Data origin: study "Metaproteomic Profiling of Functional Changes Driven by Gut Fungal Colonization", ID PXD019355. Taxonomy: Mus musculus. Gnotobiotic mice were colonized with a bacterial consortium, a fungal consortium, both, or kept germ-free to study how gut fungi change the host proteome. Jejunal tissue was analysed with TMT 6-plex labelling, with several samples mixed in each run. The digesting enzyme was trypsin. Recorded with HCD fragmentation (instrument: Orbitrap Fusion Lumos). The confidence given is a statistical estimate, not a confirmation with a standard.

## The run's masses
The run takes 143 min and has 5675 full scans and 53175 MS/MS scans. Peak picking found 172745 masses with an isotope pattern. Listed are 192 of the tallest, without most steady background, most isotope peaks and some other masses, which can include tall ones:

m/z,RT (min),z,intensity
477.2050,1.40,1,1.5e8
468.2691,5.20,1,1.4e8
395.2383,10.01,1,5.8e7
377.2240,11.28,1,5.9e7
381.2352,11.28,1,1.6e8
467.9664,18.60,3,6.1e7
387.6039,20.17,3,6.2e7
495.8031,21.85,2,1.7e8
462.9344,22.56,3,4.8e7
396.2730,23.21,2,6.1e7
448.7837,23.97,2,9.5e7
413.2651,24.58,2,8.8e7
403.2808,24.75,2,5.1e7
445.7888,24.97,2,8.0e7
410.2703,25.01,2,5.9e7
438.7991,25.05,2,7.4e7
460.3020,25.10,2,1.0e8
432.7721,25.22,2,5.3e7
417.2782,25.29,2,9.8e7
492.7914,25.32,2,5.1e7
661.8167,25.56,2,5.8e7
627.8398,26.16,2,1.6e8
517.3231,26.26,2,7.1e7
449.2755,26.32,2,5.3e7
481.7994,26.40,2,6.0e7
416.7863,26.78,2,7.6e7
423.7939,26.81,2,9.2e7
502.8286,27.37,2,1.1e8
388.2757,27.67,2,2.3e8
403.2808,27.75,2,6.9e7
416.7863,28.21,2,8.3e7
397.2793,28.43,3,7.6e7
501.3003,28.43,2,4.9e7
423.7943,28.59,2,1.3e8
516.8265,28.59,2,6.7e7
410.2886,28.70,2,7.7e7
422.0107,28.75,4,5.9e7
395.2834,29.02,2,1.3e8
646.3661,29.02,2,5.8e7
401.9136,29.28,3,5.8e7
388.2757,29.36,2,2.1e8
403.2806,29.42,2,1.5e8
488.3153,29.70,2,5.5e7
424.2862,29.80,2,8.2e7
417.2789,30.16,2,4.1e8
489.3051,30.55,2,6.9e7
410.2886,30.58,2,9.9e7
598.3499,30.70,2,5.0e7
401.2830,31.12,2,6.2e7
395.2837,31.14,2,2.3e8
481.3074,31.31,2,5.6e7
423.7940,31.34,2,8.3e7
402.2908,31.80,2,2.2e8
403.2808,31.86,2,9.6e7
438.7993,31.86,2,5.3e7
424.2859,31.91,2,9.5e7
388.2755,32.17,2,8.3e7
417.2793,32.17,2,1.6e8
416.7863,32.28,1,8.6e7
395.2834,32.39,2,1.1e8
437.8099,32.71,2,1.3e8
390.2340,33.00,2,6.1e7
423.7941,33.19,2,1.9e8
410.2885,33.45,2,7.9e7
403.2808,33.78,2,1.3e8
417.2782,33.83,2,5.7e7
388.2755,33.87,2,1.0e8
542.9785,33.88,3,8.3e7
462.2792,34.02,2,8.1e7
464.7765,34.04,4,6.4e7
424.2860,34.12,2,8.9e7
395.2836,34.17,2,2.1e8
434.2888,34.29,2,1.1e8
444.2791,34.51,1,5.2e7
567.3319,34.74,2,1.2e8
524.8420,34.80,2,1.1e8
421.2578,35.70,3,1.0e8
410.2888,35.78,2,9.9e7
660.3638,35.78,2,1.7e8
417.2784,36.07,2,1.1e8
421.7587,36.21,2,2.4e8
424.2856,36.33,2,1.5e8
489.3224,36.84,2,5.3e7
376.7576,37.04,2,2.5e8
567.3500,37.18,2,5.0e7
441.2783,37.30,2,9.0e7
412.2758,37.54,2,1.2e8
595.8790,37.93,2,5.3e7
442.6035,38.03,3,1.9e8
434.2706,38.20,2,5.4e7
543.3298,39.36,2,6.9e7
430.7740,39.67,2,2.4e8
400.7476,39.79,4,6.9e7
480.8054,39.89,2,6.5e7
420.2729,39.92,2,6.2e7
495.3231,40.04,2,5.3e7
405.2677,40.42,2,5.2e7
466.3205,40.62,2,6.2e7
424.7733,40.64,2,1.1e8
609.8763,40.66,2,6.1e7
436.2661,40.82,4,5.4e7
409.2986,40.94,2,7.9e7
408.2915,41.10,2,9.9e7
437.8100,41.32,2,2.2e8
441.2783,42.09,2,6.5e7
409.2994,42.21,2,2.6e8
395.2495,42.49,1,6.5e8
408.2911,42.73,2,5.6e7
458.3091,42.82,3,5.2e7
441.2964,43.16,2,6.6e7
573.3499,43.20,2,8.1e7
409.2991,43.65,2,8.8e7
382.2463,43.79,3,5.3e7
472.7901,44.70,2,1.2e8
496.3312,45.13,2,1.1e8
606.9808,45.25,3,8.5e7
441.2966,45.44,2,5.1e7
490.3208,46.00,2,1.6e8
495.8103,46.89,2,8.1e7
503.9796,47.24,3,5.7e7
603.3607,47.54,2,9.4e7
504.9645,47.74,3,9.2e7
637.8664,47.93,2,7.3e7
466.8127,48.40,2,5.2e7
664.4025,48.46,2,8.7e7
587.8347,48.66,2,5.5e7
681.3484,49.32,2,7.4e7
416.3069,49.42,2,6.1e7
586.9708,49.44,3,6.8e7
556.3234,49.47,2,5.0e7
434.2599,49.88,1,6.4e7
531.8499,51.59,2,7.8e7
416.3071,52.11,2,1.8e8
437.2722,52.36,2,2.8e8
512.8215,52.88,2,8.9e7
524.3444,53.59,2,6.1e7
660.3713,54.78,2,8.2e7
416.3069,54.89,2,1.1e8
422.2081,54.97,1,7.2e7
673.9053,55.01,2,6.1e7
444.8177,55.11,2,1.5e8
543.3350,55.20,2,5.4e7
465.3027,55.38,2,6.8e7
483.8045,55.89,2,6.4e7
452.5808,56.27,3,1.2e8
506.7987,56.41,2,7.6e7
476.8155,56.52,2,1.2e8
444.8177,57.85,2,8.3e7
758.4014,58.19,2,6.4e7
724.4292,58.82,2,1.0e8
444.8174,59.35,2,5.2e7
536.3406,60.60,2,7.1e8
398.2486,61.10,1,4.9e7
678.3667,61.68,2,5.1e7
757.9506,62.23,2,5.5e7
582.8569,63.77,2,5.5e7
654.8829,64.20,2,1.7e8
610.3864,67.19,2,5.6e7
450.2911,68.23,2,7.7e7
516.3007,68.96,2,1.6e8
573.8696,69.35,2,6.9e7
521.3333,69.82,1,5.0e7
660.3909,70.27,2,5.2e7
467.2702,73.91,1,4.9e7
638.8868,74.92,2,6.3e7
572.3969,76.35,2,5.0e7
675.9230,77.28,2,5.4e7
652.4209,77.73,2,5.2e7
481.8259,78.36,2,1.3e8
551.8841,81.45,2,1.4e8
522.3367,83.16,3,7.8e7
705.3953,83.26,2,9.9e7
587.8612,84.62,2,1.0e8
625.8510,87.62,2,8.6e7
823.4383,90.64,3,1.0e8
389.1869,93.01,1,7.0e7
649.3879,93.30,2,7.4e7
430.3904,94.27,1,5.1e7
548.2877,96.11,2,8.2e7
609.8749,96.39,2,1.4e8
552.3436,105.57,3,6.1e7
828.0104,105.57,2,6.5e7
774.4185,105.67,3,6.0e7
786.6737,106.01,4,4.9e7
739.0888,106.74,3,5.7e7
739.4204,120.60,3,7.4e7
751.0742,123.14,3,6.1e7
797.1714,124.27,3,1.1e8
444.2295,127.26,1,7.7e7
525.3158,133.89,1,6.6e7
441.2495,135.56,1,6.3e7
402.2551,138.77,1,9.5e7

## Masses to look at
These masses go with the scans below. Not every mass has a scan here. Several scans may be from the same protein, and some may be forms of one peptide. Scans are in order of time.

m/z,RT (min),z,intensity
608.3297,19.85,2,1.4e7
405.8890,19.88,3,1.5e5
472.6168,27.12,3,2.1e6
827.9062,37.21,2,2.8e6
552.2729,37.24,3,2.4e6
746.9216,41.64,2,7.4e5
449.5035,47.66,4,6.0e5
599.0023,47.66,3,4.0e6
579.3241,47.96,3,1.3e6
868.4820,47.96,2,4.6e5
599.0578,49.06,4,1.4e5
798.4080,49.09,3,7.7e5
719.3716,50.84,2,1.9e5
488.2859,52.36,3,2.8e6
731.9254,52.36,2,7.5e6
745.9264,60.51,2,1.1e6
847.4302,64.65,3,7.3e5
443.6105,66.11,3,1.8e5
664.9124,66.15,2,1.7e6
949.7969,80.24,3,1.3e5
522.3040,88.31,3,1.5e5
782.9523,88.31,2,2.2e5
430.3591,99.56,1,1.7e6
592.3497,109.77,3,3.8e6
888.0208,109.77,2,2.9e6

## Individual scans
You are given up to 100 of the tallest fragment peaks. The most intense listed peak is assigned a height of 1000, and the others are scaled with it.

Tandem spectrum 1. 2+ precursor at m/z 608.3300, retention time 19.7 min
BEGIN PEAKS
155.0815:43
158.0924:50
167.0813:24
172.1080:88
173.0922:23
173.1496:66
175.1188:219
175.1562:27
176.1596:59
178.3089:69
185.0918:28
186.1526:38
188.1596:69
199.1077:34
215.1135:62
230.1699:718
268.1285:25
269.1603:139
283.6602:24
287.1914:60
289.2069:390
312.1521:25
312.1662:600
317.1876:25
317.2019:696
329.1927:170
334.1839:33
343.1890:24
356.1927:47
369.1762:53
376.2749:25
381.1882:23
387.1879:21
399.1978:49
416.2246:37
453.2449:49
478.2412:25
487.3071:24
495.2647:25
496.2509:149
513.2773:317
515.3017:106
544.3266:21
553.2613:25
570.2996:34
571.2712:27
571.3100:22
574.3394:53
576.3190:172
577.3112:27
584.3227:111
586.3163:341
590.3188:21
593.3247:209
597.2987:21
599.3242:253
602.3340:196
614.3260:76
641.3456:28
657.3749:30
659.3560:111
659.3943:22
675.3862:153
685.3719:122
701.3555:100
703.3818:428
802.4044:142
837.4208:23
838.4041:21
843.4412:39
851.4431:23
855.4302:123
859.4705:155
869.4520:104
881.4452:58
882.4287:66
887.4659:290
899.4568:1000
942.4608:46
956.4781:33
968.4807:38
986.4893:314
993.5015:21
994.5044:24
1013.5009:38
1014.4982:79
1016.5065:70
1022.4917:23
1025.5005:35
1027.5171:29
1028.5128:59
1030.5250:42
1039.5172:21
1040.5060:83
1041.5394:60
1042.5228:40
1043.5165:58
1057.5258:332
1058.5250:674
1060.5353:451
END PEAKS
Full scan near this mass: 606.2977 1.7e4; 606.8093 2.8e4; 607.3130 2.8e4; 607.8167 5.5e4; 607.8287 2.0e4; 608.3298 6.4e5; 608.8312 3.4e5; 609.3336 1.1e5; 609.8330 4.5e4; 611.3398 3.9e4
Fragment annotation: y1 +R = 175.1188, y3 +PG = 329.1927, y4 +S = 416.2246, y5 +P = 513.2773, y6 +T = 614.3260, y7 +S = 701.3555, y8 +T = 802.4044, y9 +P = 899.4568, b1 +[TMT6plex]-S = 317.2019, b3 +PT = 515.3017, b4 +S = 602.3340, b5 +T = 703.3818, b7 +PS = 887.4659, b9 +PG = 1041.5394, y1-NH3 = 158.0924, y2-NH3 = 215.1135, y3-NH3 = 312.1662, y4-NH3 = 399.1978, y5-H2O = 495.2647, y5-NH3 = 496.2509, y6-NH3 = 597.2987, y9-H2O = 881.4452, y9-NH3 = 882.4287, b4-H2O = 584.3227, b5-H2O = 685.3719, b7-H2O = 869.4520, a1 = 289.2069, a3 = 487.3071, a4 = 574.3394, a5 = 675.3862, a7 = 859.4705, parent-H2O 2+ = 599.3242, internal PG = 155.0815, internal PS-H2O = 167.0813, internal PS = 185.0918, internal PT = 199.1077, internal PTST = 387.1879, internal PTSTPS = 571.2712, cleaved tag = 230.1699
Suggested sequence: [TMT6plex]-SPTSTPSPGR, probability 0.99

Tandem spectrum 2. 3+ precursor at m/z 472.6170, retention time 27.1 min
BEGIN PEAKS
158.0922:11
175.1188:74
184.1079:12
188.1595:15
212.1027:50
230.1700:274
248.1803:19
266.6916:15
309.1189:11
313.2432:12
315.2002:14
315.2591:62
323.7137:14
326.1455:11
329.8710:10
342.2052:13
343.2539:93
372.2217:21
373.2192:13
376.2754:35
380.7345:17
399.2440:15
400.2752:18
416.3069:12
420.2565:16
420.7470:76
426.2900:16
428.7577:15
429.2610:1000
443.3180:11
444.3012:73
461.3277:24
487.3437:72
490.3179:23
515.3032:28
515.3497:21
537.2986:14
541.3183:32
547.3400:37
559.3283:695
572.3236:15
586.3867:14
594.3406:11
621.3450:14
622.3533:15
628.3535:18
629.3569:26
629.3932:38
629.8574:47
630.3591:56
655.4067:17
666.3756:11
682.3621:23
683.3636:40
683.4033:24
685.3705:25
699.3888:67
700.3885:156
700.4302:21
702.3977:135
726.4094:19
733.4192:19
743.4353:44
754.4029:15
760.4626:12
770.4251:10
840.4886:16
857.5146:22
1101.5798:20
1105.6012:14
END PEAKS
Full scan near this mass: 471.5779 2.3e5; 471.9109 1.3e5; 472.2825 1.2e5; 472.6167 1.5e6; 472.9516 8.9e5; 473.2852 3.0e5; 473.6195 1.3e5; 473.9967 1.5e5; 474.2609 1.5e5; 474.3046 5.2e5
Fragment annotation: y1 +R = 175.1188, y2 2+ +K[TMT6plex] = 266.6916, y3 2+ +N = 323.7137, y4 +N = 760.4626, y4 2+ = 380.7345, y5 +P = 857.5146, y5 2+ = 429.2610, y7 2+ +TD = 537.2986, b1 +[TMT6plex]-L = 343.2539, b2 +T = 444.3012, b3 +D = 559.3283, b5 +PN = 770.4251, y1-NH3 = 158.0922, y2-NH3 = 515.3497, y3-NH3 = 629.3932, y3-NH3 2+ = 315.2002, y4-NH3 = 743.4353, y4-NH3 2+ = 372.2217, y5-NH3 = 840.4886, y5-NH3 2+ = 420.7470, b2-H2O = 426.2900, b3-H2O = 541.3183, a1 = 315.2591, a2 = 416.3069, internal PN-CO = 184.1079, internal PN = 212.1027, internal PNN = 326.1455, internal PNNK[TMT6plex] = 683.4033, cleaved tag = 230.1700
Suggested sequence: [TMT6plex]-LTDPNNK[TMT6plex]R, probability 0.99

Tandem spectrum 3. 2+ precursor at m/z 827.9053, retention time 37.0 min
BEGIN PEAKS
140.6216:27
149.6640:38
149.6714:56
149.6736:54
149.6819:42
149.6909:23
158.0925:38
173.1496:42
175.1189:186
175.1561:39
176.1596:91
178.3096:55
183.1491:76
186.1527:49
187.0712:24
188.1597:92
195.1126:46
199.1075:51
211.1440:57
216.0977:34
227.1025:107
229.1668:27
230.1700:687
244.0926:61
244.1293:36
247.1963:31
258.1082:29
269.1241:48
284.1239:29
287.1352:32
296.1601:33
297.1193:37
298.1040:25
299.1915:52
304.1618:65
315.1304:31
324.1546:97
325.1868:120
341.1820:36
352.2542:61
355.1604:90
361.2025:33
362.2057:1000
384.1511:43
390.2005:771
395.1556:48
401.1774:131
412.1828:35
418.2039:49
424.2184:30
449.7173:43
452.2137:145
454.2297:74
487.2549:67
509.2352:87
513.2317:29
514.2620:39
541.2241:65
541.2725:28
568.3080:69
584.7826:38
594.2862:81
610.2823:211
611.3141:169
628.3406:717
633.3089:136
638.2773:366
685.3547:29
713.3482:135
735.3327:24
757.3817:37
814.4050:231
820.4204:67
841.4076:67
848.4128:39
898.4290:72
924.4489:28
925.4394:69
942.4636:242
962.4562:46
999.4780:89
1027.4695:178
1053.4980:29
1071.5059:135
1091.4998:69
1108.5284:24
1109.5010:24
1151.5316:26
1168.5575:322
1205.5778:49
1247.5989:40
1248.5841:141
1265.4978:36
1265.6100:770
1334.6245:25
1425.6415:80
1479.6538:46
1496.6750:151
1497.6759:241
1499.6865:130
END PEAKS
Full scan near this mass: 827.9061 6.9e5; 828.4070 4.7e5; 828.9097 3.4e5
Fragment annotation: y1 +R = 175.1189, y2 +E = 304.1618, y3 +N = 418.2039, y5 +PL = 628.3406, y6 +E = 757.3817, y7 +G = 814.4050, y8 +Q = 942.4636, y9 +E = 1071.5059, y10 +P = 1168.5575, y10 2+ = 584.7826, y11 +P = 1265.6100, y11 2+ = 633.3089, b1 +[TMT6plex]-C[Carbamidomethyl] = 390.2005, b2 +P = 487.2549, b4 +PE = 713.3482, b5 +Q = 841.4076, b6 +G = 898.4290, b7 +E = 1027.4695, y1-NH3 = 158.0925, y2-NH3 = 287.1352, y3-NH3 = 401.1774, y4-NH3 = 514.2620, y5-NH3 = 611.3141, y8-H2O = 924.4489, y8-NH3 = 925.4394, y9-H2O = 1053.4980, y10-NH3 = 1151.5316, y11-H2O = 1247.5989, y11-NH3 = 1248.5841, b10-NH3 = 1334.6245, a1 = 362.2057, a4 = 685.3547, a7 = 999.4780, internal PL-CO = 183.1491, internal GE = 187.0712, internal PP = 195.1126, internal PE-CO = 199.1075, internal PL = 211.1440, internal NE-CO = 216.0977, internal PE = 227.1025, internal NE = 244.0926, internal EQ = 258.1082, internal GEP = 284.1239, internal EQG-H2O = 297.1193, internal EQG = 315.1304, internal PPE = 324.1546, internal PLN = 325.1868, internal PEQ = 355.1604, internal PEQG = 412.1828, internal PPEQ = 452.2137, internal EPLN = 454.2297, internal PPEQG = 509.2352, internal PEQGE = 541.2241, internal PPEQGE = 638.2773, cleaved tag = 230.1700
Suggested sequence: [TMT6plex]-C[Carbamidomethyl]PPEQGEPLNER, probability 0.99

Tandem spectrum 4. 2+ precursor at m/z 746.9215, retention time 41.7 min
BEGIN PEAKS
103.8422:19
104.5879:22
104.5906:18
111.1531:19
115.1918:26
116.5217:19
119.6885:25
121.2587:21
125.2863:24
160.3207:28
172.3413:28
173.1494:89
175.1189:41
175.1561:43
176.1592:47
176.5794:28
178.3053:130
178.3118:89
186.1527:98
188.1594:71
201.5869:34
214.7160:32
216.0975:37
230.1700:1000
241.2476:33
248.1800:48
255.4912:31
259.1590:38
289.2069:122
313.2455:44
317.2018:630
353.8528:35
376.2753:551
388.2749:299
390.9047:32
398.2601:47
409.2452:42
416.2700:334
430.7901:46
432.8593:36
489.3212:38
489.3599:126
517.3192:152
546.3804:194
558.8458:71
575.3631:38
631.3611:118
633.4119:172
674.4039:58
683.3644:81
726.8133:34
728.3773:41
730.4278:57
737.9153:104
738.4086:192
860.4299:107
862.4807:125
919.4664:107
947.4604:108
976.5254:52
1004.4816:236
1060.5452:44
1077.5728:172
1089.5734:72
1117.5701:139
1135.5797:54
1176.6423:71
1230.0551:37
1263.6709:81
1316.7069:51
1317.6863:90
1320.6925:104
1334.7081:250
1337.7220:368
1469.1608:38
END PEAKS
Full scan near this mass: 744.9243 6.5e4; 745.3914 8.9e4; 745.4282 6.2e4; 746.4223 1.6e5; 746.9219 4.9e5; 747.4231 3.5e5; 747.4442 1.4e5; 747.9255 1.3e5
Fragment annotation: y1 +K[TMT6plex] = 376.2753, y2 +L = 489.3599, y3 +G = 546.3804, y4 +S = 633.4119, y6 +DN = 862.4807, y7 +N = 976.5254, y8 +T = 1077.5728, y9 +V = 1176.6423, b1 +[TMT6plex]-S = 317.2018, b2 +V = 416.2700, b3 +T = 517.3192, b4 +N = 631.3611, b6 +DN = 860.4299, b7 +S = 947.4604, b8 +G = 1004.4816, b9 +L = 1117.5701, y5-NH3 = 730.4278, y8-NH3 = 1060.5452, b2-H2O = 398.2601, b5-H2O = 728.3773, a1 = 289.2069, a2 = 388.2749, a3 = 489.3212, a7 = 919.4664, a9 = 1089.5734, parent-H2O 2+ = 737.9153, parent-NH3 2+ = 738.4086, internal TN = 216.0975, cleaved tag = 230.1700
Suggested sequence: [TMT6plex]-SVTNDNSGLK[TMT6plex], probability 0.99

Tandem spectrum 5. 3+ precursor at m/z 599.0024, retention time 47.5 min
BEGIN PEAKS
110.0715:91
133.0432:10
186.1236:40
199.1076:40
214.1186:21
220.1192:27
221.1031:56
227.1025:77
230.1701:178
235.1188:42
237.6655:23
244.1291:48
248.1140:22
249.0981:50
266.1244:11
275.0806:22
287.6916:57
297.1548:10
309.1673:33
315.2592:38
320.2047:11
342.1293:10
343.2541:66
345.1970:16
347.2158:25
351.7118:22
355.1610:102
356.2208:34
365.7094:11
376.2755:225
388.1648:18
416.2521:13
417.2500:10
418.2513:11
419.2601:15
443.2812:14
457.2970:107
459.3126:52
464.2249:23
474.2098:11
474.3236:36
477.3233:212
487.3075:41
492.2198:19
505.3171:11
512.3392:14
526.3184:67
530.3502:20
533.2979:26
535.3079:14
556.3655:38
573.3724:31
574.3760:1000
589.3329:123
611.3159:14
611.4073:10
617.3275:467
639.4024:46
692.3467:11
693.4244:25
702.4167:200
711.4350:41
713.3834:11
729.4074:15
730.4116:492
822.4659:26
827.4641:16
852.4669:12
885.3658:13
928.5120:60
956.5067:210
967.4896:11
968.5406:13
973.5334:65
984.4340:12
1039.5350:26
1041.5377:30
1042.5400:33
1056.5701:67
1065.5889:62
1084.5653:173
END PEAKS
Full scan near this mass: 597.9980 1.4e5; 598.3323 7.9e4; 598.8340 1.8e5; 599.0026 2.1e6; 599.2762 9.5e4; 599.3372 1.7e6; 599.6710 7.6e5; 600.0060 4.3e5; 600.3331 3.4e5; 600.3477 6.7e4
Fragment annotation: y1 +K[TMT6plex] = 376.2755, y2 +T = 477.3233, y3 +P = 574.3760, y3 2+ = 287.6916, y4 +H = 711.4350, y4 2+ = 356.2208, y6 +EQ = 968.5406, y7 +P = 1065.5889, y7 2+ = 533.2979, b1 +[TMT6plex]-I = 343.2541, b2 +N = 457.2970, b3 +C[Carbamidomethyl] = 617.3275, b4 +I = 730.4116, b5 +P = 827.4641, b6 +E = 956.5067, b7 +Q = 1084.5653, b8 2+ +H = 611.3159, y2-H2O = 459.3126, y3-H2O = 556.3655, y4-H2O = 693.4244, y4-H2O 2+ = 347.2158, y5-NH3 = 822.4659, b4-NH3 = 713.3834, a1 = 315.2592, a3 = 589.3329, a4 = 702.4167, a6 = 928.5120, a7 = 1056.5701, internal PT = 199.1076, internal PE = 227.1025, internal HP = 235.1188, internal QH = 266.1244, internal NC[Carbamidomethyl] = 275.0806, internal PEQ = 355.1610, internal NC[Carbamidomethyl]I = 388.1648, internal QHPT = 464.2249, internal PEQH = 492.2198, H immonium = 110.0715, C(cam) immonium = 133.0432, cleaved tag = 230.1701
Suggested sequence: [TMT6plex]-INC[Carbamidomethyl]IPEQHPTK[TMT6plex], probability 0.99

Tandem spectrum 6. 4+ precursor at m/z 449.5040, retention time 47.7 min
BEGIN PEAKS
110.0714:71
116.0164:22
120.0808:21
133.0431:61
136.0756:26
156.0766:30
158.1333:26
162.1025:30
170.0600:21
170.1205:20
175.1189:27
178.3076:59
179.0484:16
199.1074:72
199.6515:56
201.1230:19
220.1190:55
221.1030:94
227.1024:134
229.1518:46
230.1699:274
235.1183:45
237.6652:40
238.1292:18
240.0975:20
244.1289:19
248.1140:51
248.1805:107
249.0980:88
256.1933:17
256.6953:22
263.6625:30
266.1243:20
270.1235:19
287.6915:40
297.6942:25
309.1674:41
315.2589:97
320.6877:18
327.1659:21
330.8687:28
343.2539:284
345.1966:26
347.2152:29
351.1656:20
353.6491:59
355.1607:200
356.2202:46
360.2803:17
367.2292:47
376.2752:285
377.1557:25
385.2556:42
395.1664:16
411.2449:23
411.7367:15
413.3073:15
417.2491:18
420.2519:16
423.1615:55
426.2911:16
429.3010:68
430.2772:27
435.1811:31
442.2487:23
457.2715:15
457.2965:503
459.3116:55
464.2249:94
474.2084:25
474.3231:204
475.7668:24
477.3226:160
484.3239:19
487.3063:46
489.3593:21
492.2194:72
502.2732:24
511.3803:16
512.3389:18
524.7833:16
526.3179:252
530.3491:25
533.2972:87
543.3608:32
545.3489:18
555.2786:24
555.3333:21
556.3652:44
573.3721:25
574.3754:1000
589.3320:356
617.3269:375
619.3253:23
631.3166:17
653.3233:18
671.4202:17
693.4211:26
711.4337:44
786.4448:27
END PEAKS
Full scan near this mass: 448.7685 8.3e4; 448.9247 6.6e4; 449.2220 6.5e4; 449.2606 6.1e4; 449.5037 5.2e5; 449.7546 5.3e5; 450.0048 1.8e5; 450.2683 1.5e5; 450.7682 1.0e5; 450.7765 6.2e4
Same neutral mass as scan 5, in a different charge state and at about the same time. The peaks in common include scan 5's b3, y1, y2, y3, y3 2+, y4, y4 2+ and y7 2+.
Fragment annotation: y1 +K[TMT6plex] = 376.2752, y2 +T = 477.3226, y3 +P = 574.3754, y3 2+ = 287.6915, y4 +H = 711.4337, y4 2+ = 356.2202, y5 2+ +Q = 420.2519, y7 2+ +PE = 533.2972, b1 +[TMT6plex]-I = 343.2539, b2 +N = 457.2965, b3 +C[Carbamidomethyl] = 617.3269, y2-H2O = 459.3116, y3-H2O = 556.3652, y4-H2O = 693.4211, y4-H2O 2+ = 347.2152, y5-H2O 2+ = 411.2449, y5-NH3 2+ = 411.7367, y6-H2O 2+ = 475.7668, y7-NH3 2+ = 524.7833, a1 = 315.2589, a2 = 429.3010, a3 = 589.3320, internal PT = 199.1074, internal PE = 227.1024, internal HP = 235.1183, internal QH-CO = 238.1292, internal QH = 266.1243, internal PEQ = 355.1607, internal EQH-H2O = 377.1557, internal EQH = 395.1664, internal QHPT = 464.2249, internal PEQH = 492.2194, H immonium = 110.0714, C(cam) immonium = 133.0431, cleaved tag = 230.1699
Suggested sequence: [TMT6plex]-INC[Carbamidomethyl]IPEQHPTK[TMT6plex], probability 0.99

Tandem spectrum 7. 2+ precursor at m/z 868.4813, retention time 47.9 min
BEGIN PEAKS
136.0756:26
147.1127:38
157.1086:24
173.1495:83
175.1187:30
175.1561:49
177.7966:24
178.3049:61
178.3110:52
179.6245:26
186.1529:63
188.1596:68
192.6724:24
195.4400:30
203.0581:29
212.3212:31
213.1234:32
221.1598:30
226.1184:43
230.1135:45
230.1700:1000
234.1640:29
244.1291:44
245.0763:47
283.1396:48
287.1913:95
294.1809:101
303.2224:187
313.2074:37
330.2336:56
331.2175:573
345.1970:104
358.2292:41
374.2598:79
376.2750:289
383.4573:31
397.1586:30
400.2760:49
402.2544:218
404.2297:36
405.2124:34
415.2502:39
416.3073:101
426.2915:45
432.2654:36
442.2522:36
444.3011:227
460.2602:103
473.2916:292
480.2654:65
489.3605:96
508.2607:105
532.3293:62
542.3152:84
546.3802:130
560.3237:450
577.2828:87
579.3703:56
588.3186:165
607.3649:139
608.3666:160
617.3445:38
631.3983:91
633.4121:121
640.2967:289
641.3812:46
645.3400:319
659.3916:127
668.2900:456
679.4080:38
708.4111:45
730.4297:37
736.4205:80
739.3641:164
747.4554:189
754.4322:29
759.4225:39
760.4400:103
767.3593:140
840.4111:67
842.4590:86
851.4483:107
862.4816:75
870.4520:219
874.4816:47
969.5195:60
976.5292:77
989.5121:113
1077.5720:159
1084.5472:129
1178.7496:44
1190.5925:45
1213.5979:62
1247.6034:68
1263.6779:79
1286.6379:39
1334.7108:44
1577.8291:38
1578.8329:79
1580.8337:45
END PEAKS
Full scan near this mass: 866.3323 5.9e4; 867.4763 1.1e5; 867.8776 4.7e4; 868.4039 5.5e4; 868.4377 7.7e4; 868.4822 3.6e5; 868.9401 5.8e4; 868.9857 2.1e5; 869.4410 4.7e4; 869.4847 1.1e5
Relative to scan 4, the neutral mass is about 243.12 Da heavier. The peaks in common include scan 4's y1, y2, y3, y4, y6, y7 and y8. Moved by the same mass: that scan's b1 to 560.3237 (b4 here), b2 to 659.3916 (b5 here), b3 to 760.4400 (b6 here), b4 to 874.4816 (b7 here), b7 to 1190.5925 (b10 here).
Fragment annotation: y1 +K[TMT6plex] = 376.2750, y2 +L = 489.3605, y3 +G = 546.3802, y4 +S = 633.4121, y5 +N = 747.4554, y6 +D = 862.4816, y7 +N = 976.5292, y8 +T = 1077.5720, y10 +SV = 1263.6779, y11 +A = 1334.7108, b1 +[TMT6plex]-T = 331.2175, b2 +A = 402.2544, b3 +A = 473.2916, b4 +S = 560.3237, b5 +V = 659.3916, b6 +T = 760.4400, b7 +N = 874.4816, b8 +D = 989.5121, b10 +NS = 1190.5925, b11 +G = 1247.6034, y5-NH3 = 730.4297, b4-H2O = 542.3152, b5-H2O = 641.3812, a1 = 303.2224, a2 = 374.2598, a4 = 532.3293, a5 = 631.3983, internal AAS = 230.1135, cleaved tag = 230.1700
Suggested sequence: [TMT6plex]-TAASVTNDNSGLK[TMT6plex], probability 0.99

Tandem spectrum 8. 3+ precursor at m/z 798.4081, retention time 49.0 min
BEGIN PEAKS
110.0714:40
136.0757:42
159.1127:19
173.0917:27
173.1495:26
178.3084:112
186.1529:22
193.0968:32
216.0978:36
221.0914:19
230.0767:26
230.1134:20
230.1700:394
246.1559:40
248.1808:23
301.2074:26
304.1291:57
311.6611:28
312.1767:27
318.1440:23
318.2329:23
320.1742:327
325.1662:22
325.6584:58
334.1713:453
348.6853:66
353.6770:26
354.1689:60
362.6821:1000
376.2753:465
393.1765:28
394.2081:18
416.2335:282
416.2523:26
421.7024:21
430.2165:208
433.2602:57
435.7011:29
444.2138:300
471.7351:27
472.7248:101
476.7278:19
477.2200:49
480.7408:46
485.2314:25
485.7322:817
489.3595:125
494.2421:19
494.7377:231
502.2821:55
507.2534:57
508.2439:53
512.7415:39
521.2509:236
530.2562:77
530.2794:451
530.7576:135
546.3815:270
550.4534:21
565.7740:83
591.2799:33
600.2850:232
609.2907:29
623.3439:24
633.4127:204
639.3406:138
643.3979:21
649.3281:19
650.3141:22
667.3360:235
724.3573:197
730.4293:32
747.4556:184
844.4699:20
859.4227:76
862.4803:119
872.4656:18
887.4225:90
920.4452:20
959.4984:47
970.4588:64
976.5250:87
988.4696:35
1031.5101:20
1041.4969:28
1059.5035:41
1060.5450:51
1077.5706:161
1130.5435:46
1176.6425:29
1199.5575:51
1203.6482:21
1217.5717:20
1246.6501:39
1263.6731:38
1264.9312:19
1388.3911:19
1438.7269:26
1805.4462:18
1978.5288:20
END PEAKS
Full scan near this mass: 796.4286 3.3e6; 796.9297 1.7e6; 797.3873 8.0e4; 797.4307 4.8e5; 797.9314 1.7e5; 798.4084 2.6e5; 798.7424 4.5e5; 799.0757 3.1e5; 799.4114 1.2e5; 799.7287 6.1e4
Compared with scan 7, this peptide measures about 657.25 Da heavier. The peaks in common include scan 7's y2, y3, y4, y5, y6, y7, y8 and y10. Shifted by that mass: scan 7's b1 to 988.4696 (b7 here), b2 to 1059.5035 (b8 here), b3 to 1130.5435 (b9 here), b4 to 1217.5717 (b10 here).
Fragment annotation: y1 +K[TMT6plex] = 376.2753, y2 +L = 489.3595, y3 +G = 546.3815, y4 +S = 633.4127, y5 +N = 747.4556, y6 +D = 862.4803, y7 +N = 976.5250, y8 +T = 1077.5706, y9 +V = 1176.6425, y10 +S = 1263.6731, b1 +[TMT6plex]-A = 301.2074, b2 +D = 416.2335, b3 +N = 530.2794, b4 +H = 667.3360, b4 2+ = 334.1713, b5 +G = 724.3573, b5 2+ = 362.6821, b6 +Y = 887.4225, b6 2+ = 444.2138, b7 +T = 988.4696, b7 2+ = 494.7377, b8 +A = 1059.5035, b8 2+ = 530.2562, b9 +A = 1130.5435, b9 2+ = 565.7740, b10 +S = 1217.5717, b10 2+ = 609.2907, y5-NH3 = 730.4293, y6-H2O = 844.4699, y7-NH3 = 959.4984, y8-NH3 = 1060.5450, y10-NH3 = 1246.6501, b4-H2O = 649.3281, b4-NH3 = 650.3141, b4-H2O 2+ = 325.1662, b4-NH3 2+ = 325.6584, b5-H2O 2+ = 353.6770, b5-NH3 2+ = 354.1689, b6-NH3 2+ = 435.7011, b7-H2O = 970.4588, b7-H2O 2+ = 485.7322, b8-H2O = 1041.4969, b8-H2O 2+ = 521.2509, b10-H2O = 1199.5575, b10-H2O 2+ = 600.2850, a3 = 502.2821, a4 = 639.3406, a6 = 859.4227, a8 = 1031.5101, internal TA = 173.0917, internal GY-CO = 193.0968, internal TN = 216.0978, internal GY = 221.0914, internal DN = 230.0767, internal AAS = 230.1134, internal GYTA = 393.1765, H immonium = 110.0714, Y immonium = 136.0757, cleaved tag = 230.1700
Suggested sequence: [TMT6plex]-ADNHGYTAASVTNDNSGLK[TMT6plex], probability 0.99

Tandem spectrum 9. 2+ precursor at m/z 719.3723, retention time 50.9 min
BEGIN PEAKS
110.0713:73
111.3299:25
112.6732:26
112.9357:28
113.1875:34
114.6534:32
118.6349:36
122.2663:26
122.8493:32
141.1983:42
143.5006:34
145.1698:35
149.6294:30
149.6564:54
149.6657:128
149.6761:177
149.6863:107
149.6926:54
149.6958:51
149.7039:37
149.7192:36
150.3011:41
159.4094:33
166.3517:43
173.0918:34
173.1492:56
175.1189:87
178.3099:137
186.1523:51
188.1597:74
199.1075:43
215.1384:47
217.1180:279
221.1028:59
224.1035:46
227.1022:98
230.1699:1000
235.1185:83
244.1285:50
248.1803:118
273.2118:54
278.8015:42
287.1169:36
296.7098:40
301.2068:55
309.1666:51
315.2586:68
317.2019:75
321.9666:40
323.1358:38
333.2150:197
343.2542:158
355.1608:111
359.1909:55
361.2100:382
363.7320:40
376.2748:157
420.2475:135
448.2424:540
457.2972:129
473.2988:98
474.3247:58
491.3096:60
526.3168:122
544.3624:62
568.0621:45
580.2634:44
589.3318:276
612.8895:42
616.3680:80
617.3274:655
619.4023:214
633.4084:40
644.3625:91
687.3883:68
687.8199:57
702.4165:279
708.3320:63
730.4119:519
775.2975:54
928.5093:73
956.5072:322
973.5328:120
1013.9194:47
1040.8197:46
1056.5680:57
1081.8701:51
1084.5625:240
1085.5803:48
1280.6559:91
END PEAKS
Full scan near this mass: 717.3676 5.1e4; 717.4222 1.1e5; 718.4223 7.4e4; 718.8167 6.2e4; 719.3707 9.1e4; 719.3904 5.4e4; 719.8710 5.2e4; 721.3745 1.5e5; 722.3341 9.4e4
Compared with scan 5, this peptide measures about 357.26 Da lighter. Shared peaks include scan 5's b1, b2, b3, b4, b6 and b7. Moved by the same mass: scan 5's y3 to 217.1180 (y2 here), y7 to 708.3320 (y6 here).
Fragment annotation: y2 +PT = 217.1180, y6 = 708.3320, b1 +[TMT6plex]-I = 343.2542, b2 +N = 457.2972, b3 +C[Carbamidomethyl] = 617.3274, b4 +I = 730.4119, b6 +PE = 956.5072, b7 +Q = 1084.5625, y2-H2O = 199.1075, a1 = 315.2586, a3 = 589.3318, a4 = 702.4165, a6 = 928.5093, a7 = 1056.5680, internal PEQ = 355.1608, H immonium = 110.0713, cleaved tag = 230.1699
Suggested sequence: [TMT6plex]-INC[Carbamidomethyl]IPEQHPT, probability 0.99

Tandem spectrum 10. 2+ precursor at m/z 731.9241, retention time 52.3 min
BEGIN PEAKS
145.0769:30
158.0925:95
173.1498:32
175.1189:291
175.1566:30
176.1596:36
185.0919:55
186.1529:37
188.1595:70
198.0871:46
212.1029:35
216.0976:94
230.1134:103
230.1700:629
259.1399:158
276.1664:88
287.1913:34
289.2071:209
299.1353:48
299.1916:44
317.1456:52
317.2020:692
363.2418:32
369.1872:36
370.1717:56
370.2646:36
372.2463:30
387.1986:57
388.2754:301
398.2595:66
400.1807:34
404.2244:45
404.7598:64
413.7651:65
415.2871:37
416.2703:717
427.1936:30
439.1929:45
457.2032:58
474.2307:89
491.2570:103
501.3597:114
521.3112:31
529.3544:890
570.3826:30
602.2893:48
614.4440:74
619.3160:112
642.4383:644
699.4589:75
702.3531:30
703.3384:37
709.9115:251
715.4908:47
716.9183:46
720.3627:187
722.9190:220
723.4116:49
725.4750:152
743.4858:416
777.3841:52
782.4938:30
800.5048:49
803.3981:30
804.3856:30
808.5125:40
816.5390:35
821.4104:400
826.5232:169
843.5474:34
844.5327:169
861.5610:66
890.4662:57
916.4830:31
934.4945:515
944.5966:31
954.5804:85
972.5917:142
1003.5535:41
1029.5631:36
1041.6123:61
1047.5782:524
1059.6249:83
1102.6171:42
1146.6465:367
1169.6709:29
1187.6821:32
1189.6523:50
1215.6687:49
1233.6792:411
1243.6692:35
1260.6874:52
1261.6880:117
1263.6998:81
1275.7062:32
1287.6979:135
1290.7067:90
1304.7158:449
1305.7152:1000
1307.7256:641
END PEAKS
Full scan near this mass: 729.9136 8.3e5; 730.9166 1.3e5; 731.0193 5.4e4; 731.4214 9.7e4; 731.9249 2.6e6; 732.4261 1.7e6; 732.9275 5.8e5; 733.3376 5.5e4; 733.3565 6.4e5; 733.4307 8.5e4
Fragment annotation: y1 +R = 175.1189, y2 +T = 276.1664, y3 +Q = 404.2244, y4 +S = 491.2570, y5 +Q = 619.3160, y6 +T = 720.3627, y7 +T = 821.4104, y8 +L = 934.4945, y9 +L = 1047.5782, y10 +V = 1146.6465, b1 +[TMT6plex]-S = 317.2020, b2 +V = 416.2703, b3 +L = 529.3544, b4 +L = 642.4383, b5 +T = 743.4858, b6 +T = 844.5327, b7 +Q = 972.5917, b8 +S = 1059.6249, b9 +Q = 1187.6821, y1-NH3 = 158.0925, y2-NH3 = 259.1399, y3-NH3 = 387.1986, y4-NH3 = 474.2307, y5-NH3 = 602.2893, y6-H2O = 702.3531, y6-NH3 = 703.3384, y7-H2O = 803.3981, y7-NH3 = 804.3856, y8-H2O = 916.4830, y9-H2O = 1029.5631, b2-H2O = 398.2595, b5-H2O = 725.4750, b6-H2O = 826.5232, b7-H2O = 954.5804, b8-H2O = 1041.6123, b9-H2O = 1169.6709, a1 = 289.2071, a2 = 388.2754, a3 = 501.3597, a4 = 614.4440, a5 = 715.4908, a6 = 816.5390, a7 = 944.5966, parent-H2O 2+ = 722.9190, parent-NH3 2+ = 723.4116, internal QS-H2O = 198.0871, internal TQ-H2O = 212.1029, internal QS = 216.0976, internal TQ = 230.1134, internal TQS-H2O = 299.1353, internal TQS = 317.1456, cleaved tag = 230.1700
Suggested sequence: [TMT6plex]-SVLLTTQSQTR, probability 0.99

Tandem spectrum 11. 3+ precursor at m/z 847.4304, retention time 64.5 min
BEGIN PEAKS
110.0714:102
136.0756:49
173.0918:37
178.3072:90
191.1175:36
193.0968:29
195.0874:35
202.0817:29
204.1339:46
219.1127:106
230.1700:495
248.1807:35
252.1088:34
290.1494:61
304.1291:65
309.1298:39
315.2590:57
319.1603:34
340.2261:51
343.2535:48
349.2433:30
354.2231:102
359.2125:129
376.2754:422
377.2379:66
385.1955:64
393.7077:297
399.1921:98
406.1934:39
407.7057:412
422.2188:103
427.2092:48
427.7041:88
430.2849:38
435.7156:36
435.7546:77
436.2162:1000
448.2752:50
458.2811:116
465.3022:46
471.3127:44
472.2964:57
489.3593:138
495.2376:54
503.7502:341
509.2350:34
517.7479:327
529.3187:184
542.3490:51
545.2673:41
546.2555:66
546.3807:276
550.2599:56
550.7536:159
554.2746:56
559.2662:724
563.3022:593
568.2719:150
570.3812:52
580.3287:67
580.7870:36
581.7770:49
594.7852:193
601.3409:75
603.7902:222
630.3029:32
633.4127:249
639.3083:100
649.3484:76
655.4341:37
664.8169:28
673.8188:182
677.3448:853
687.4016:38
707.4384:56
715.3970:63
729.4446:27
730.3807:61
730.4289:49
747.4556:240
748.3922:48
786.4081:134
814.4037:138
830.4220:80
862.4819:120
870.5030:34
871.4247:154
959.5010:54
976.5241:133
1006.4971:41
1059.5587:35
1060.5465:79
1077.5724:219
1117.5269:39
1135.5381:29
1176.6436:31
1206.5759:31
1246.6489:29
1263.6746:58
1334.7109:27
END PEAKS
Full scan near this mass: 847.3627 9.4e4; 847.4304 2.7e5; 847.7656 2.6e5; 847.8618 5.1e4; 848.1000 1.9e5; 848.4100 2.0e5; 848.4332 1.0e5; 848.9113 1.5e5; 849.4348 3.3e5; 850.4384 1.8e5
Against scan 8, this peptide measures about 147.07 Da heavier. Shared peaks include scan 8's y3, y4, y5, y6, y7, y8, y9 and y10. Moved by the same mass, divided by the ion's charge: that scan's b1 to 448.2752 (b2 here), b2 to 563.3022 (b3 here), b3 to 677.3448 (b4 here), b4 to 814.4037 (b5 here), b4 2+ to 407.7057 (b5 2+ here).
Fragment annotation: y1 +K[TMT6plex] = 376.2754, y2 +L = 489.3593, y3 +G = 546.3807, y4 +S = 633.4127, y5 +N = 747.4556, y6 +D = 862.4819, y7 +N = 976.5241, y8 +T = 1077.5724, y9 +V = 1176.6436, y10 +S = 1263.6746, y11 +A = 1334.7109, b1 +[TMT6plex]-F = 377.2379, b2 +A = 448.2752, b3 +D = 563.3022, b4 +N = 677.3448, b5 +H = 814.4037, b5 2+ = 407.7057, b6 +G = 871.4247, b6 2+ = 436.2162, b7 2+ +Y = 517.7479, b8 +T = 1135.5381, b8 2+ = 568.2719, b9 +A = 1206.5759, b9 2+ = 603.7902, b10 2+ +A = 639.3083, y5-H2O = 729.4446, y5-NH3 = 730.4289, y7-NH3 = 959.5010, y8-H2O = 1059.5587, y8-NH3 = 1060.5465, y10-NH3 = 1246.6489, b5-NH3 2+ = 399.1921, b6-H2O 2+ = 427.2092, b6-NH3 2+ = 427.7041, b7-NH3 2+ = 509.2350, b8-H2O = 1117.5269, b8-H2O 2+ = 559.2662, b9-H2O 2+ = 594.7852, b10-H2O 2+ = 630.3029, b11-H2O 2+ = 673.8188, a1 = 349.2433, a4 = 649.3484, a5 = 786.4081, internal TA = 173.0918, internal HG = 195.0874, internal NS = 202.0817, internal NH = 252.1088, internal NHG = 309.1298, H immonium = 110.0714, Y immonium = 136.0756, cleaved tag = 230.1700
Suggested sequence: [TMT6plex]-FADNHGYTAASVTNDNSGLK[TMT6plex], probability 0.99

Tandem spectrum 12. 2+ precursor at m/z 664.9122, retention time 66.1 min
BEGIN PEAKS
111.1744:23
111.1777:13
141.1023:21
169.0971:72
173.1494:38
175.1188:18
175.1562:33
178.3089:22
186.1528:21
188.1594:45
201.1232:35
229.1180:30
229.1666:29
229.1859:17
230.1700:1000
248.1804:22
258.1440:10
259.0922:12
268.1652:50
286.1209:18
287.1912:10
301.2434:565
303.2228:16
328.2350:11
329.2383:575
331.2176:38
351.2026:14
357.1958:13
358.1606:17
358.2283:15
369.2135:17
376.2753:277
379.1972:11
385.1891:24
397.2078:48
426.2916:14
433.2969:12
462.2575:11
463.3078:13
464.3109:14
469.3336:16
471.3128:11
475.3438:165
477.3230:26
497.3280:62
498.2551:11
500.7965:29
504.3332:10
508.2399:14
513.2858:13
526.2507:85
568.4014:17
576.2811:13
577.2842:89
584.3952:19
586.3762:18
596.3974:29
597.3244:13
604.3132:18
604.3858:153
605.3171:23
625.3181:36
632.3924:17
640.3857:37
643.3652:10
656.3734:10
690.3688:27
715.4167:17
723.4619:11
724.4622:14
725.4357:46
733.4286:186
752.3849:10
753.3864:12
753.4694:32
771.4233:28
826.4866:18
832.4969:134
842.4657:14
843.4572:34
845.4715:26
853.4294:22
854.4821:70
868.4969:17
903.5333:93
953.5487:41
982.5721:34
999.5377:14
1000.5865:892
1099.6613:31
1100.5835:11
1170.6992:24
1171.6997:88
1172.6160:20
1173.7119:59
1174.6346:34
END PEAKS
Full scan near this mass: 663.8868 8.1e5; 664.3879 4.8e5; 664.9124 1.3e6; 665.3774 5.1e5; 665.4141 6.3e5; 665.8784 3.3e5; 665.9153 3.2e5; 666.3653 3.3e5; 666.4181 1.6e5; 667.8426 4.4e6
Fragment annotation: y1 +K[TMT6plex] = 376.2753, y2 +V = 475.3438, y3 +E = 604.3858, y4 +E = 733.4286, y5 +V = 832.4969, y6 +A = 903.5333, y7 +P = 1000.5865, y7 2+ = 500.7965, b1 +[TMT6plex]-V = 329.2383, b2 +P = 426.2916, b3 +A = 497.3280, b4 +V = 596.3974, b5 +E = 725.4357, b6 +E = 854.4821, b7 +V = 953.5487, y3-H2O = 586.3762, y4-H2O = 715.4167, y7-H2O = 982.5721, a1 = 301.2434, a3 = 469.3336, a4 = 568.4014, a6 = 826.4866, internal PA-CO = 141.1023, internal PA = 169.0971, internal VE-CO = 201.1232, internal VE = 229.1180, internal EE = 259.0922, internal PAV = 268.1652, internal VEE = 358.1606, internal PAVE = 397.2078, internal PAVEE = 526.2507, internal PAVEEV = 625.3181, cleaved tag = 230.1700
Suggested sequence: [TMT6plex]-VPAVEEVK[TMT6plex], probability 0.99

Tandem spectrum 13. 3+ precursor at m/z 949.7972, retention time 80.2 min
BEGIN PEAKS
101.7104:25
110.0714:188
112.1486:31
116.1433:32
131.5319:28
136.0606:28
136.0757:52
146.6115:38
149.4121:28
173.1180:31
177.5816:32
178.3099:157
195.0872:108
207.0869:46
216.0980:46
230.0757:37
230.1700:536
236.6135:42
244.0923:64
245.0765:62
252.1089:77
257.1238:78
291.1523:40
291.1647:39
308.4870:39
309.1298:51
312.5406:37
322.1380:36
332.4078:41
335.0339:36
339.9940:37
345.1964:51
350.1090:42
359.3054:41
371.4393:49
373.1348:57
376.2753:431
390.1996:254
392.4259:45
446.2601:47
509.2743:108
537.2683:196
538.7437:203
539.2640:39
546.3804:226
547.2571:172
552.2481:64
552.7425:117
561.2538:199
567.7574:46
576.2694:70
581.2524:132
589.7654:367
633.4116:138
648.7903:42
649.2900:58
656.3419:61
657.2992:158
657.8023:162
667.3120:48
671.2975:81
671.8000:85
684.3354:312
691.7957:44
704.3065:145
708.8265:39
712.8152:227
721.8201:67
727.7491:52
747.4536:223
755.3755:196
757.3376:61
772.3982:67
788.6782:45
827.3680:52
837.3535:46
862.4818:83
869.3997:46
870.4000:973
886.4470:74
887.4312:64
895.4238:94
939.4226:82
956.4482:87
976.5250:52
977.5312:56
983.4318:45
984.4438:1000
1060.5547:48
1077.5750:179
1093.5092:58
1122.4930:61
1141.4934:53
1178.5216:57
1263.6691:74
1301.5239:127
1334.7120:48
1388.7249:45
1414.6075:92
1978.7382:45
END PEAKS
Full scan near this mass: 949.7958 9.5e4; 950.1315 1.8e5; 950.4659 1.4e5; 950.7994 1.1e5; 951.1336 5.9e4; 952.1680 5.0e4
Compared with scan 11, this peptide measures about 307.10 Da heavier. The peaks in common include that scan's y3, y4, y5, y6, y7, y8, y10 and y11. Moved by the same mass, divided by the ion's charge: that scan's b1 to 684.3354 (b3 here), b2 to 755.3755 (b4 here), b3 to 870.4000 (b5 here), b4 to 984.4438 (b6 here), b5 2+ to 561.2538 (b7 2+ here).
Fragment annotation: y1 +K[TMT6plex] = 376.2753, y3 +GL = 546.3804, y4 +S = 633.4116, y5 +N = 747.4536, y6 +D = 862.4818, y7 +N = 976.5250, y8 +T = 1077.5750, y10 +SV = 1263.6691, y11 +A = 1334.7120, b1 +[TMT6plex]-C[Carbamidomethyl] = 390.1996, b2 +F = 537.2683, b3 +F = 684.3354, b4 +A = 755.3755, b5 +D = 870.4000, b6 +N = 984.4438, b7 2+ +H = 561.2538, b8 +G = 1178.5216, b8 2+ = 589.7654, b9 2+ +Y = 671.2975, b10 2+ +T = 721.8201, b11 2+ +A = 757.3376, y8-NH3 = 1060.5547, y12-NH3 = 1388.7249, b7-H2O 2+ = 552.2481, b7-NH3 2+ = 552.7425, b8-NH3 2+ = 581.2524, b10-H2O 2+ = 712.8152, b13-H2O 2+ = 827.3680, a2 = 509.2743, a3 = 656.3419, a6 = 956.4482, internal HG = 195.0872, internal TN = 216.0980, internal DN = 230.0757, internal NH = 252.1089, internal NHG = 309.1298, internal GYT = 322.1380, H immonium = 110.0714, Y immonium = 136.0757, cleaved tag = 230.1700, b9 2+ iso1 = 671.8000, y7 iso1 = 977.5312
Suggested sequence: [TMT6plex]-C[Carbamidomethyl]FFADNHGYTAASVTNDNSGLK[TMT6plex], probability 0.99

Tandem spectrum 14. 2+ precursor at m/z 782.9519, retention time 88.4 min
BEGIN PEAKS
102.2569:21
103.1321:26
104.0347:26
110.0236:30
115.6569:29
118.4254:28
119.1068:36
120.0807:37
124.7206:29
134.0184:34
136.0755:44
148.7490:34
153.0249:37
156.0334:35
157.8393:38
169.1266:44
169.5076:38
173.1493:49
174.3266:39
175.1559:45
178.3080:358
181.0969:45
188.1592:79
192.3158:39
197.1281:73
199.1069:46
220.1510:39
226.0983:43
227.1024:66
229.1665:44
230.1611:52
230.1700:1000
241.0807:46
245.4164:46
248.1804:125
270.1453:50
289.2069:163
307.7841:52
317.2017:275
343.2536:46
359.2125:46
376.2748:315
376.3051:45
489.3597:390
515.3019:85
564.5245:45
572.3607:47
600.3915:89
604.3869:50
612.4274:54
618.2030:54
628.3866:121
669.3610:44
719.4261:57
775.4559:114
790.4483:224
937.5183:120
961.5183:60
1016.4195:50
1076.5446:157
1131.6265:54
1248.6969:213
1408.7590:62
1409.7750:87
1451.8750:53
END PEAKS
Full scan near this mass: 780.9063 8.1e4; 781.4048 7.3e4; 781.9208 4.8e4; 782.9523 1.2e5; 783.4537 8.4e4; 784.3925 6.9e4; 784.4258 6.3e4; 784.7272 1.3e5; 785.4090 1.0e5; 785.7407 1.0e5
Fragment annotation: y1 +K[TMT6plex] = 376.2748, y2 +I = 489.3597, y3 +D = 604.3869, y5 +GE = 790.4483, y6 +F = 937.5183, y9 +PTL = 1248.6969, b1 +[TMT6plex]-S = 317.2017, b3 +PT = 515.3019, b4 +L = 628.3866, b5 +F = 775.4559, b7 +GE = 961.5183, b8 +D = 1076.5446, a1 = 289.2069, a4 = 600.3915, F immonium = 120.0807, cleaved tag = 230.1700
Suggested sequence: [TMT6plex]-SPTLFGEDIK[TMT6plex], probability 0.99

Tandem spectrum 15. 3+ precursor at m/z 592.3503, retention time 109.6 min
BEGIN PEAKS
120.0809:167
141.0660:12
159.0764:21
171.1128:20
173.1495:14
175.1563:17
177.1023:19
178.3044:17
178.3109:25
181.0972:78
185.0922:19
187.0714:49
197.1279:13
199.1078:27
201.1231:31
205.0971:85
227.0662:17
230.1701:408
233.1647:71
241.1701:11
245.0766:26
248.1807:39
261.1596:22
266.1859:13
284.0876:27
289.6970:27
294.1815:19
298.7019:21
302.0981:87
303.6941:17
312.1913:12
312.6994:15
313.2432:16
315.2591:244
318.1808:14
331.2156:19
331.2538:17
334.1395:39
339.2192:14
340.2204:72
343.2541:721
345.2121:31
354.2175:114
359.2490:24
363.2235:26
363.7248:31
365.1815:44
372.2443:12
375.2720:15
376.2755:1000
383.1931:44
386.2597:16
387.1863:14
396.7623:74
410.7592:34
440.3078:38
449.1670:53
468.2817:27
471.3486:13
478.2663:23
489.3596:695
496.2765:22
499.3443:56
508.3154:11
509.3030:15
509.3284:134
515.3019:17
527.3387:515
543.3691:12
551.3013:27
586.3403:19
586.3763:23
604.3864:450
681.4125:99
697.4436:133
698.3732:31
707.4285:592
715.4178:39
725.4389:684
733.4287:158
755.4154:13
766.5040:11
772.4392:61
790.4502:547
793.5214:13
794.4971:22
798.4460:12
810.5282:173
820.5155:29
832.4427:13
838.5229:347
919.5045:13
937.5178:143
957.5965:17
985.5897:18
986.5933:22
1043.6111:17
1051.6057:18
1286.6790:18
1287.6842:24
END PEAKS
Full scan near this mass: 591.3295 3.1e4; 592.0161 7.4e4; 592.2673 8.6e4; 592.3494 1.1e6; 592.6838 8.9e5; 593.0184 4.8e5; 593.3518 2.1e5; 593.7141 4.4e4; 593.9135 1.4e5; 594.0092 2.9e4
Relative to scan 14, this peptide measures about 210.14 Da heavier. The peaks in common include scan 14's y1, y2, y3, y5 and y6. Moved by the same mass: scan 14's b1 to 527.3387 (b3 here), b3 to 725.4389 (b5 here), b4 to 838.5229 (b6 here), b5 to 985.5897 (b7 here), b8 to 1286.6790 (b10 here).
Fragment annotation: y1 +K[TMT6plex] = 376.2755, y2 +I = 489.3596, y3 +D = 604.3864, y4 +E = 733.4287, y5 +G = 790.4502, y6 +F = 937.5178, y11 3+ = 478.2663, b1 +[TMT6plex]-I = 343.2541, b2 +P = 440.3078, b3 +S = 527.3387, b5 +PT = 725.4389, b6 +L = 838.5229, b7 +F = 985.5897, b10 +GED = 1286.6790, y1-NH3 = 359.2490, y2-H2O = 471.3486, y3-H2O = 586.3763, y3-NH3 2+ = 294.1815, y4-H2O = 715.4178, y5-H2O = 772.4392, y6-H2O = 919.5045, b3-H2O = 509.3284, b5-H2O = 707.4285, b6-H2O = 820.5155, a1 = 315.2591, a3 = 499.3443, a5 = 697.4436, a6 = 810.5282, a7 = 957.5965, parent-H2O 3+ = 586.3403, internal GE-CO = 159.0764, internal PT-CO = 171.1128, internal FG-CO = 177.1023, internal PT-H2O = 181.0972, internal PS = 185.0922, internal GE = 187.0714, internal PT = 199.1078, internal FG = 205.0971, internal ED-H2O = 227.0662, internal LF-CO = 233.1647, internal ED = 245.0766, internal LF = 261.1596, internal GED-H2O = 284.0876, internal GED = 302.0981, internal PTL = 312.1913, internal LFG = 318.1808, internal FGE = 334.1395, internal PSPT = 383.1931, internal FGED = 449.1670, internal PSPTL = 496.2765, F immonium = 120.0809, cleaved tag = 230.1701, b10 iso1 = 1287.6842
Suggested sequence: [TMT6plex]-IPSPTLFGEDIK[TMT6plex], probability 0.99

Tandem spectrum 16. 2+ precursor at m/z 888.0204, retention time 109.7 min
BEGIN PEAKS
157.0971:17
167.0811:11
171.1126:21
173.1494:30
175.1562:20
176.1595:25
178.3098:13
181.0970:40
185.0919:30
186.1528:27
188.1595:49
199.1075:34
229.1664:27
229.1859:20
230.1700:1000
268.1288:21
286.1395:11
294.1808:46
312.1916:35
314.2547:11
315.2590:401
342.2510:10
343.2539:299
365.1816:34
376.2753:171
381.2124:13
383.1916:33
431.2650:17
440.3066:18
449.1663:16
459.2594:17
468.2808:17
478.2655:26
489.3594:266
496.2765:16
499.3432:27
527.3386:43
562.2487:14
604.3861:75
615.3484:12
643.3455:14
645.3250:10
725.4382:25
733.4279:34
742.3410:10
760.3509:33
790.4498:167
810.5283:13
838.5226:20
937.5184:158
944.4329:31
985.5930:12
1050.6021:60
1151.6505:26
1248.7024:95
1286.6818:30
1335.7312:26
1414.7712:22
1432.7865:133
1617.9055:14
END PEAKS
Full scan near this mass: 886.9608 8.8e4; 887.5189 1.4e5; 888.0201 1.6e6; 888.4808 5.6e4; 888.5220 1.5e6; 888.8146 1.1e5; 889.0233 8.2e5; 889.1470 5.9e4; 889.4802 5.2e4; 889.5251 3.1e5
Same neutral mass as scan 15, at another charge and at about the same time. The peaks in common include scan 15's b7, b10, y1, y2, y3, y4, y5 and y6.
Fragment annotation: y1 +K[TMT6plex] = 376.2753, y2 +I = 489.3594, y3 +D = 604.3861, y4 +E = 733.4279, y5 +G = 790.4498, y6 +F = 937.5184, y7 +L = 1050.6021, y8 +T = 1151.6505, y9 +P = 1248.7024, y10 +S = 1335.7312, y11 +P = 1432.7865, b1 +[TMT6plex]-I = 343.2539, b2 +P = 440.3066, b3 +S = 527.3386, b5 +PT = 725.4382, b6 +L = 838.5226, b7 +F = 985.5930, b10 +GED = 1286.6818, y11-H2O = 1414.7712, a1 = 315.2590, a3 = 499.3432, a6 = 810.5283, internal PS-CO = 157.0971, internal PS-H2O = 167.0811, internal PT-CO = 171.1126, internal PT-H2O = 181.0970, internal PS = 185.0919, internal PT = 199.1075, internal SPT-H2O = 268.1288, internal SPT = 286.1395, internal PTL-H2O = 294.1808, internal PTL = 312.1916, internal PSPT = 383.1916, internal FGED = 449.1663, internal PTLF = 459.2594, internal PSPTL = 496.2765, internal PSPTLF = 643.3455, internal PTLFGE = 645.3250, cleaved tag = 230.1700
Suggested sequence: [TMT6plex]-IPSPTLFGEDIK[TMT6plex], probability 0.99

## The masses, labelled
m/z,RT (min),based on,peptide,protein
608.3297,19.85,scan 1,[TMT6plex]-SPTSTPSPGR,Sis
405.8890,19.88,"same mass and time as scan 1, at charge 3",[TMT6plex]-SPTSTPSPGR,Sis
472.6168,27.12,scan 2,[TMT6plex]-LTDPNNK[TMT6plex]R,Sis
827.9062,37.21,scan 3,[TMT6plex]-C[Carbamidomethyl]PPEQGEPLNER,Sis
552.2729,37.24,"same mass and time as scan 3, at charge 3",[TMT6plex]-C[Carbamidomethyl]PPEQGEPLNER,Sis
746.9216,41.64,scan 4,[TMT6plex]-SVTNDNSGLK[TMT6plex],Sis
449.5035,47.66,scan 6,[TMT6plex]-INC[Carbamidomethyl]IPEQHPTK[TMT6plex],Sis
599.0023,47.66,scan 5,[TMT6plex]-INC[Carbamidomethyl]IPEQHPTK[TMT6plex],Sis
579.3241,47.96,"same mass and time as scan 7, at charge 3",[TMT6plex]-TAASVTNDNSGLK[TMT6plex],Sis
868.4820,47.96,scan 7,[TMT6plex]-TAASVTNDNSGLK[TMT6plex],Sis
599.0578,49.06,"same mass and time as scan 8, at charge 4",[TMT6plex]-ADNHGYTAASVTNDNSGLK[TMT6plex],Sis
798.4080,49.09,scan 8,[TMT6plex]-ADNHGYTAASVTNDNSGLK[TMT6plex],Sis
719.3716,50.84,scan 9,[TMT6plex]-INC[Carbamidomethyl]IPEQHPT,Sis
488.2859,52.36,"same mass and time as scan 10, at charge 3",[TMT6plex]-SVLLTTQSQTR,Sis
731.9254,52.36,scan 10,[TMT6plex]-SVLLTTQSQTR,Sis
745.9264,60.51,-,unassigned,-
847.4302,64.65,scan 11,[TMT6plex]-FADNHGYTAASVTNDNSGLK[TMT6plex],Sis
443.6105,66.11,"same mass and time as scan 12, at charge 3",[TMT6plex]-VPAVEEVK[TMT6plex],Sis
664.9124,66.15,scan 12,[TMT6plex]-VPAVEEVK[TMT6plex],Sis
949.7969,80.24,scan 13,[TMT6plex]-C[Carbamidomethyl]FFADNHGYTAASVTNDNSGLK[TMT6plex],Sis
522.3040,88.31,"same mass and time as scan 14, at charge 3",[TMT6plex]-SPTLFGEDIK[TMT6plex],Sis
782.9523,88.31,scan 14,[TMT6plex]-SPTLFGEDIK[TMT6plex],Sis
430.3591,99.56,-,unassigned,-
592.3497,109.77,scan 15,[TMT6plex]-IPSPTLFGEDIK[TMT6plex],Sis
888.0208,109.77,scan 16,[TMT6plex]-IPSPTLFGEDIK[TMT6plex],Sis

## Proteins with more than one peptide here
- Scans 1, 2, 3, 4, 5, 6, 7, 8, 9, 10, 11, 12, 13, 14, 15 and 16: 14 peptides of Sucrase-isomaltase, intestinal (Sis, F8VQM5). These scans cover residues 35-75, 96-117, 123-145 and 152-159 of its 1818 residues.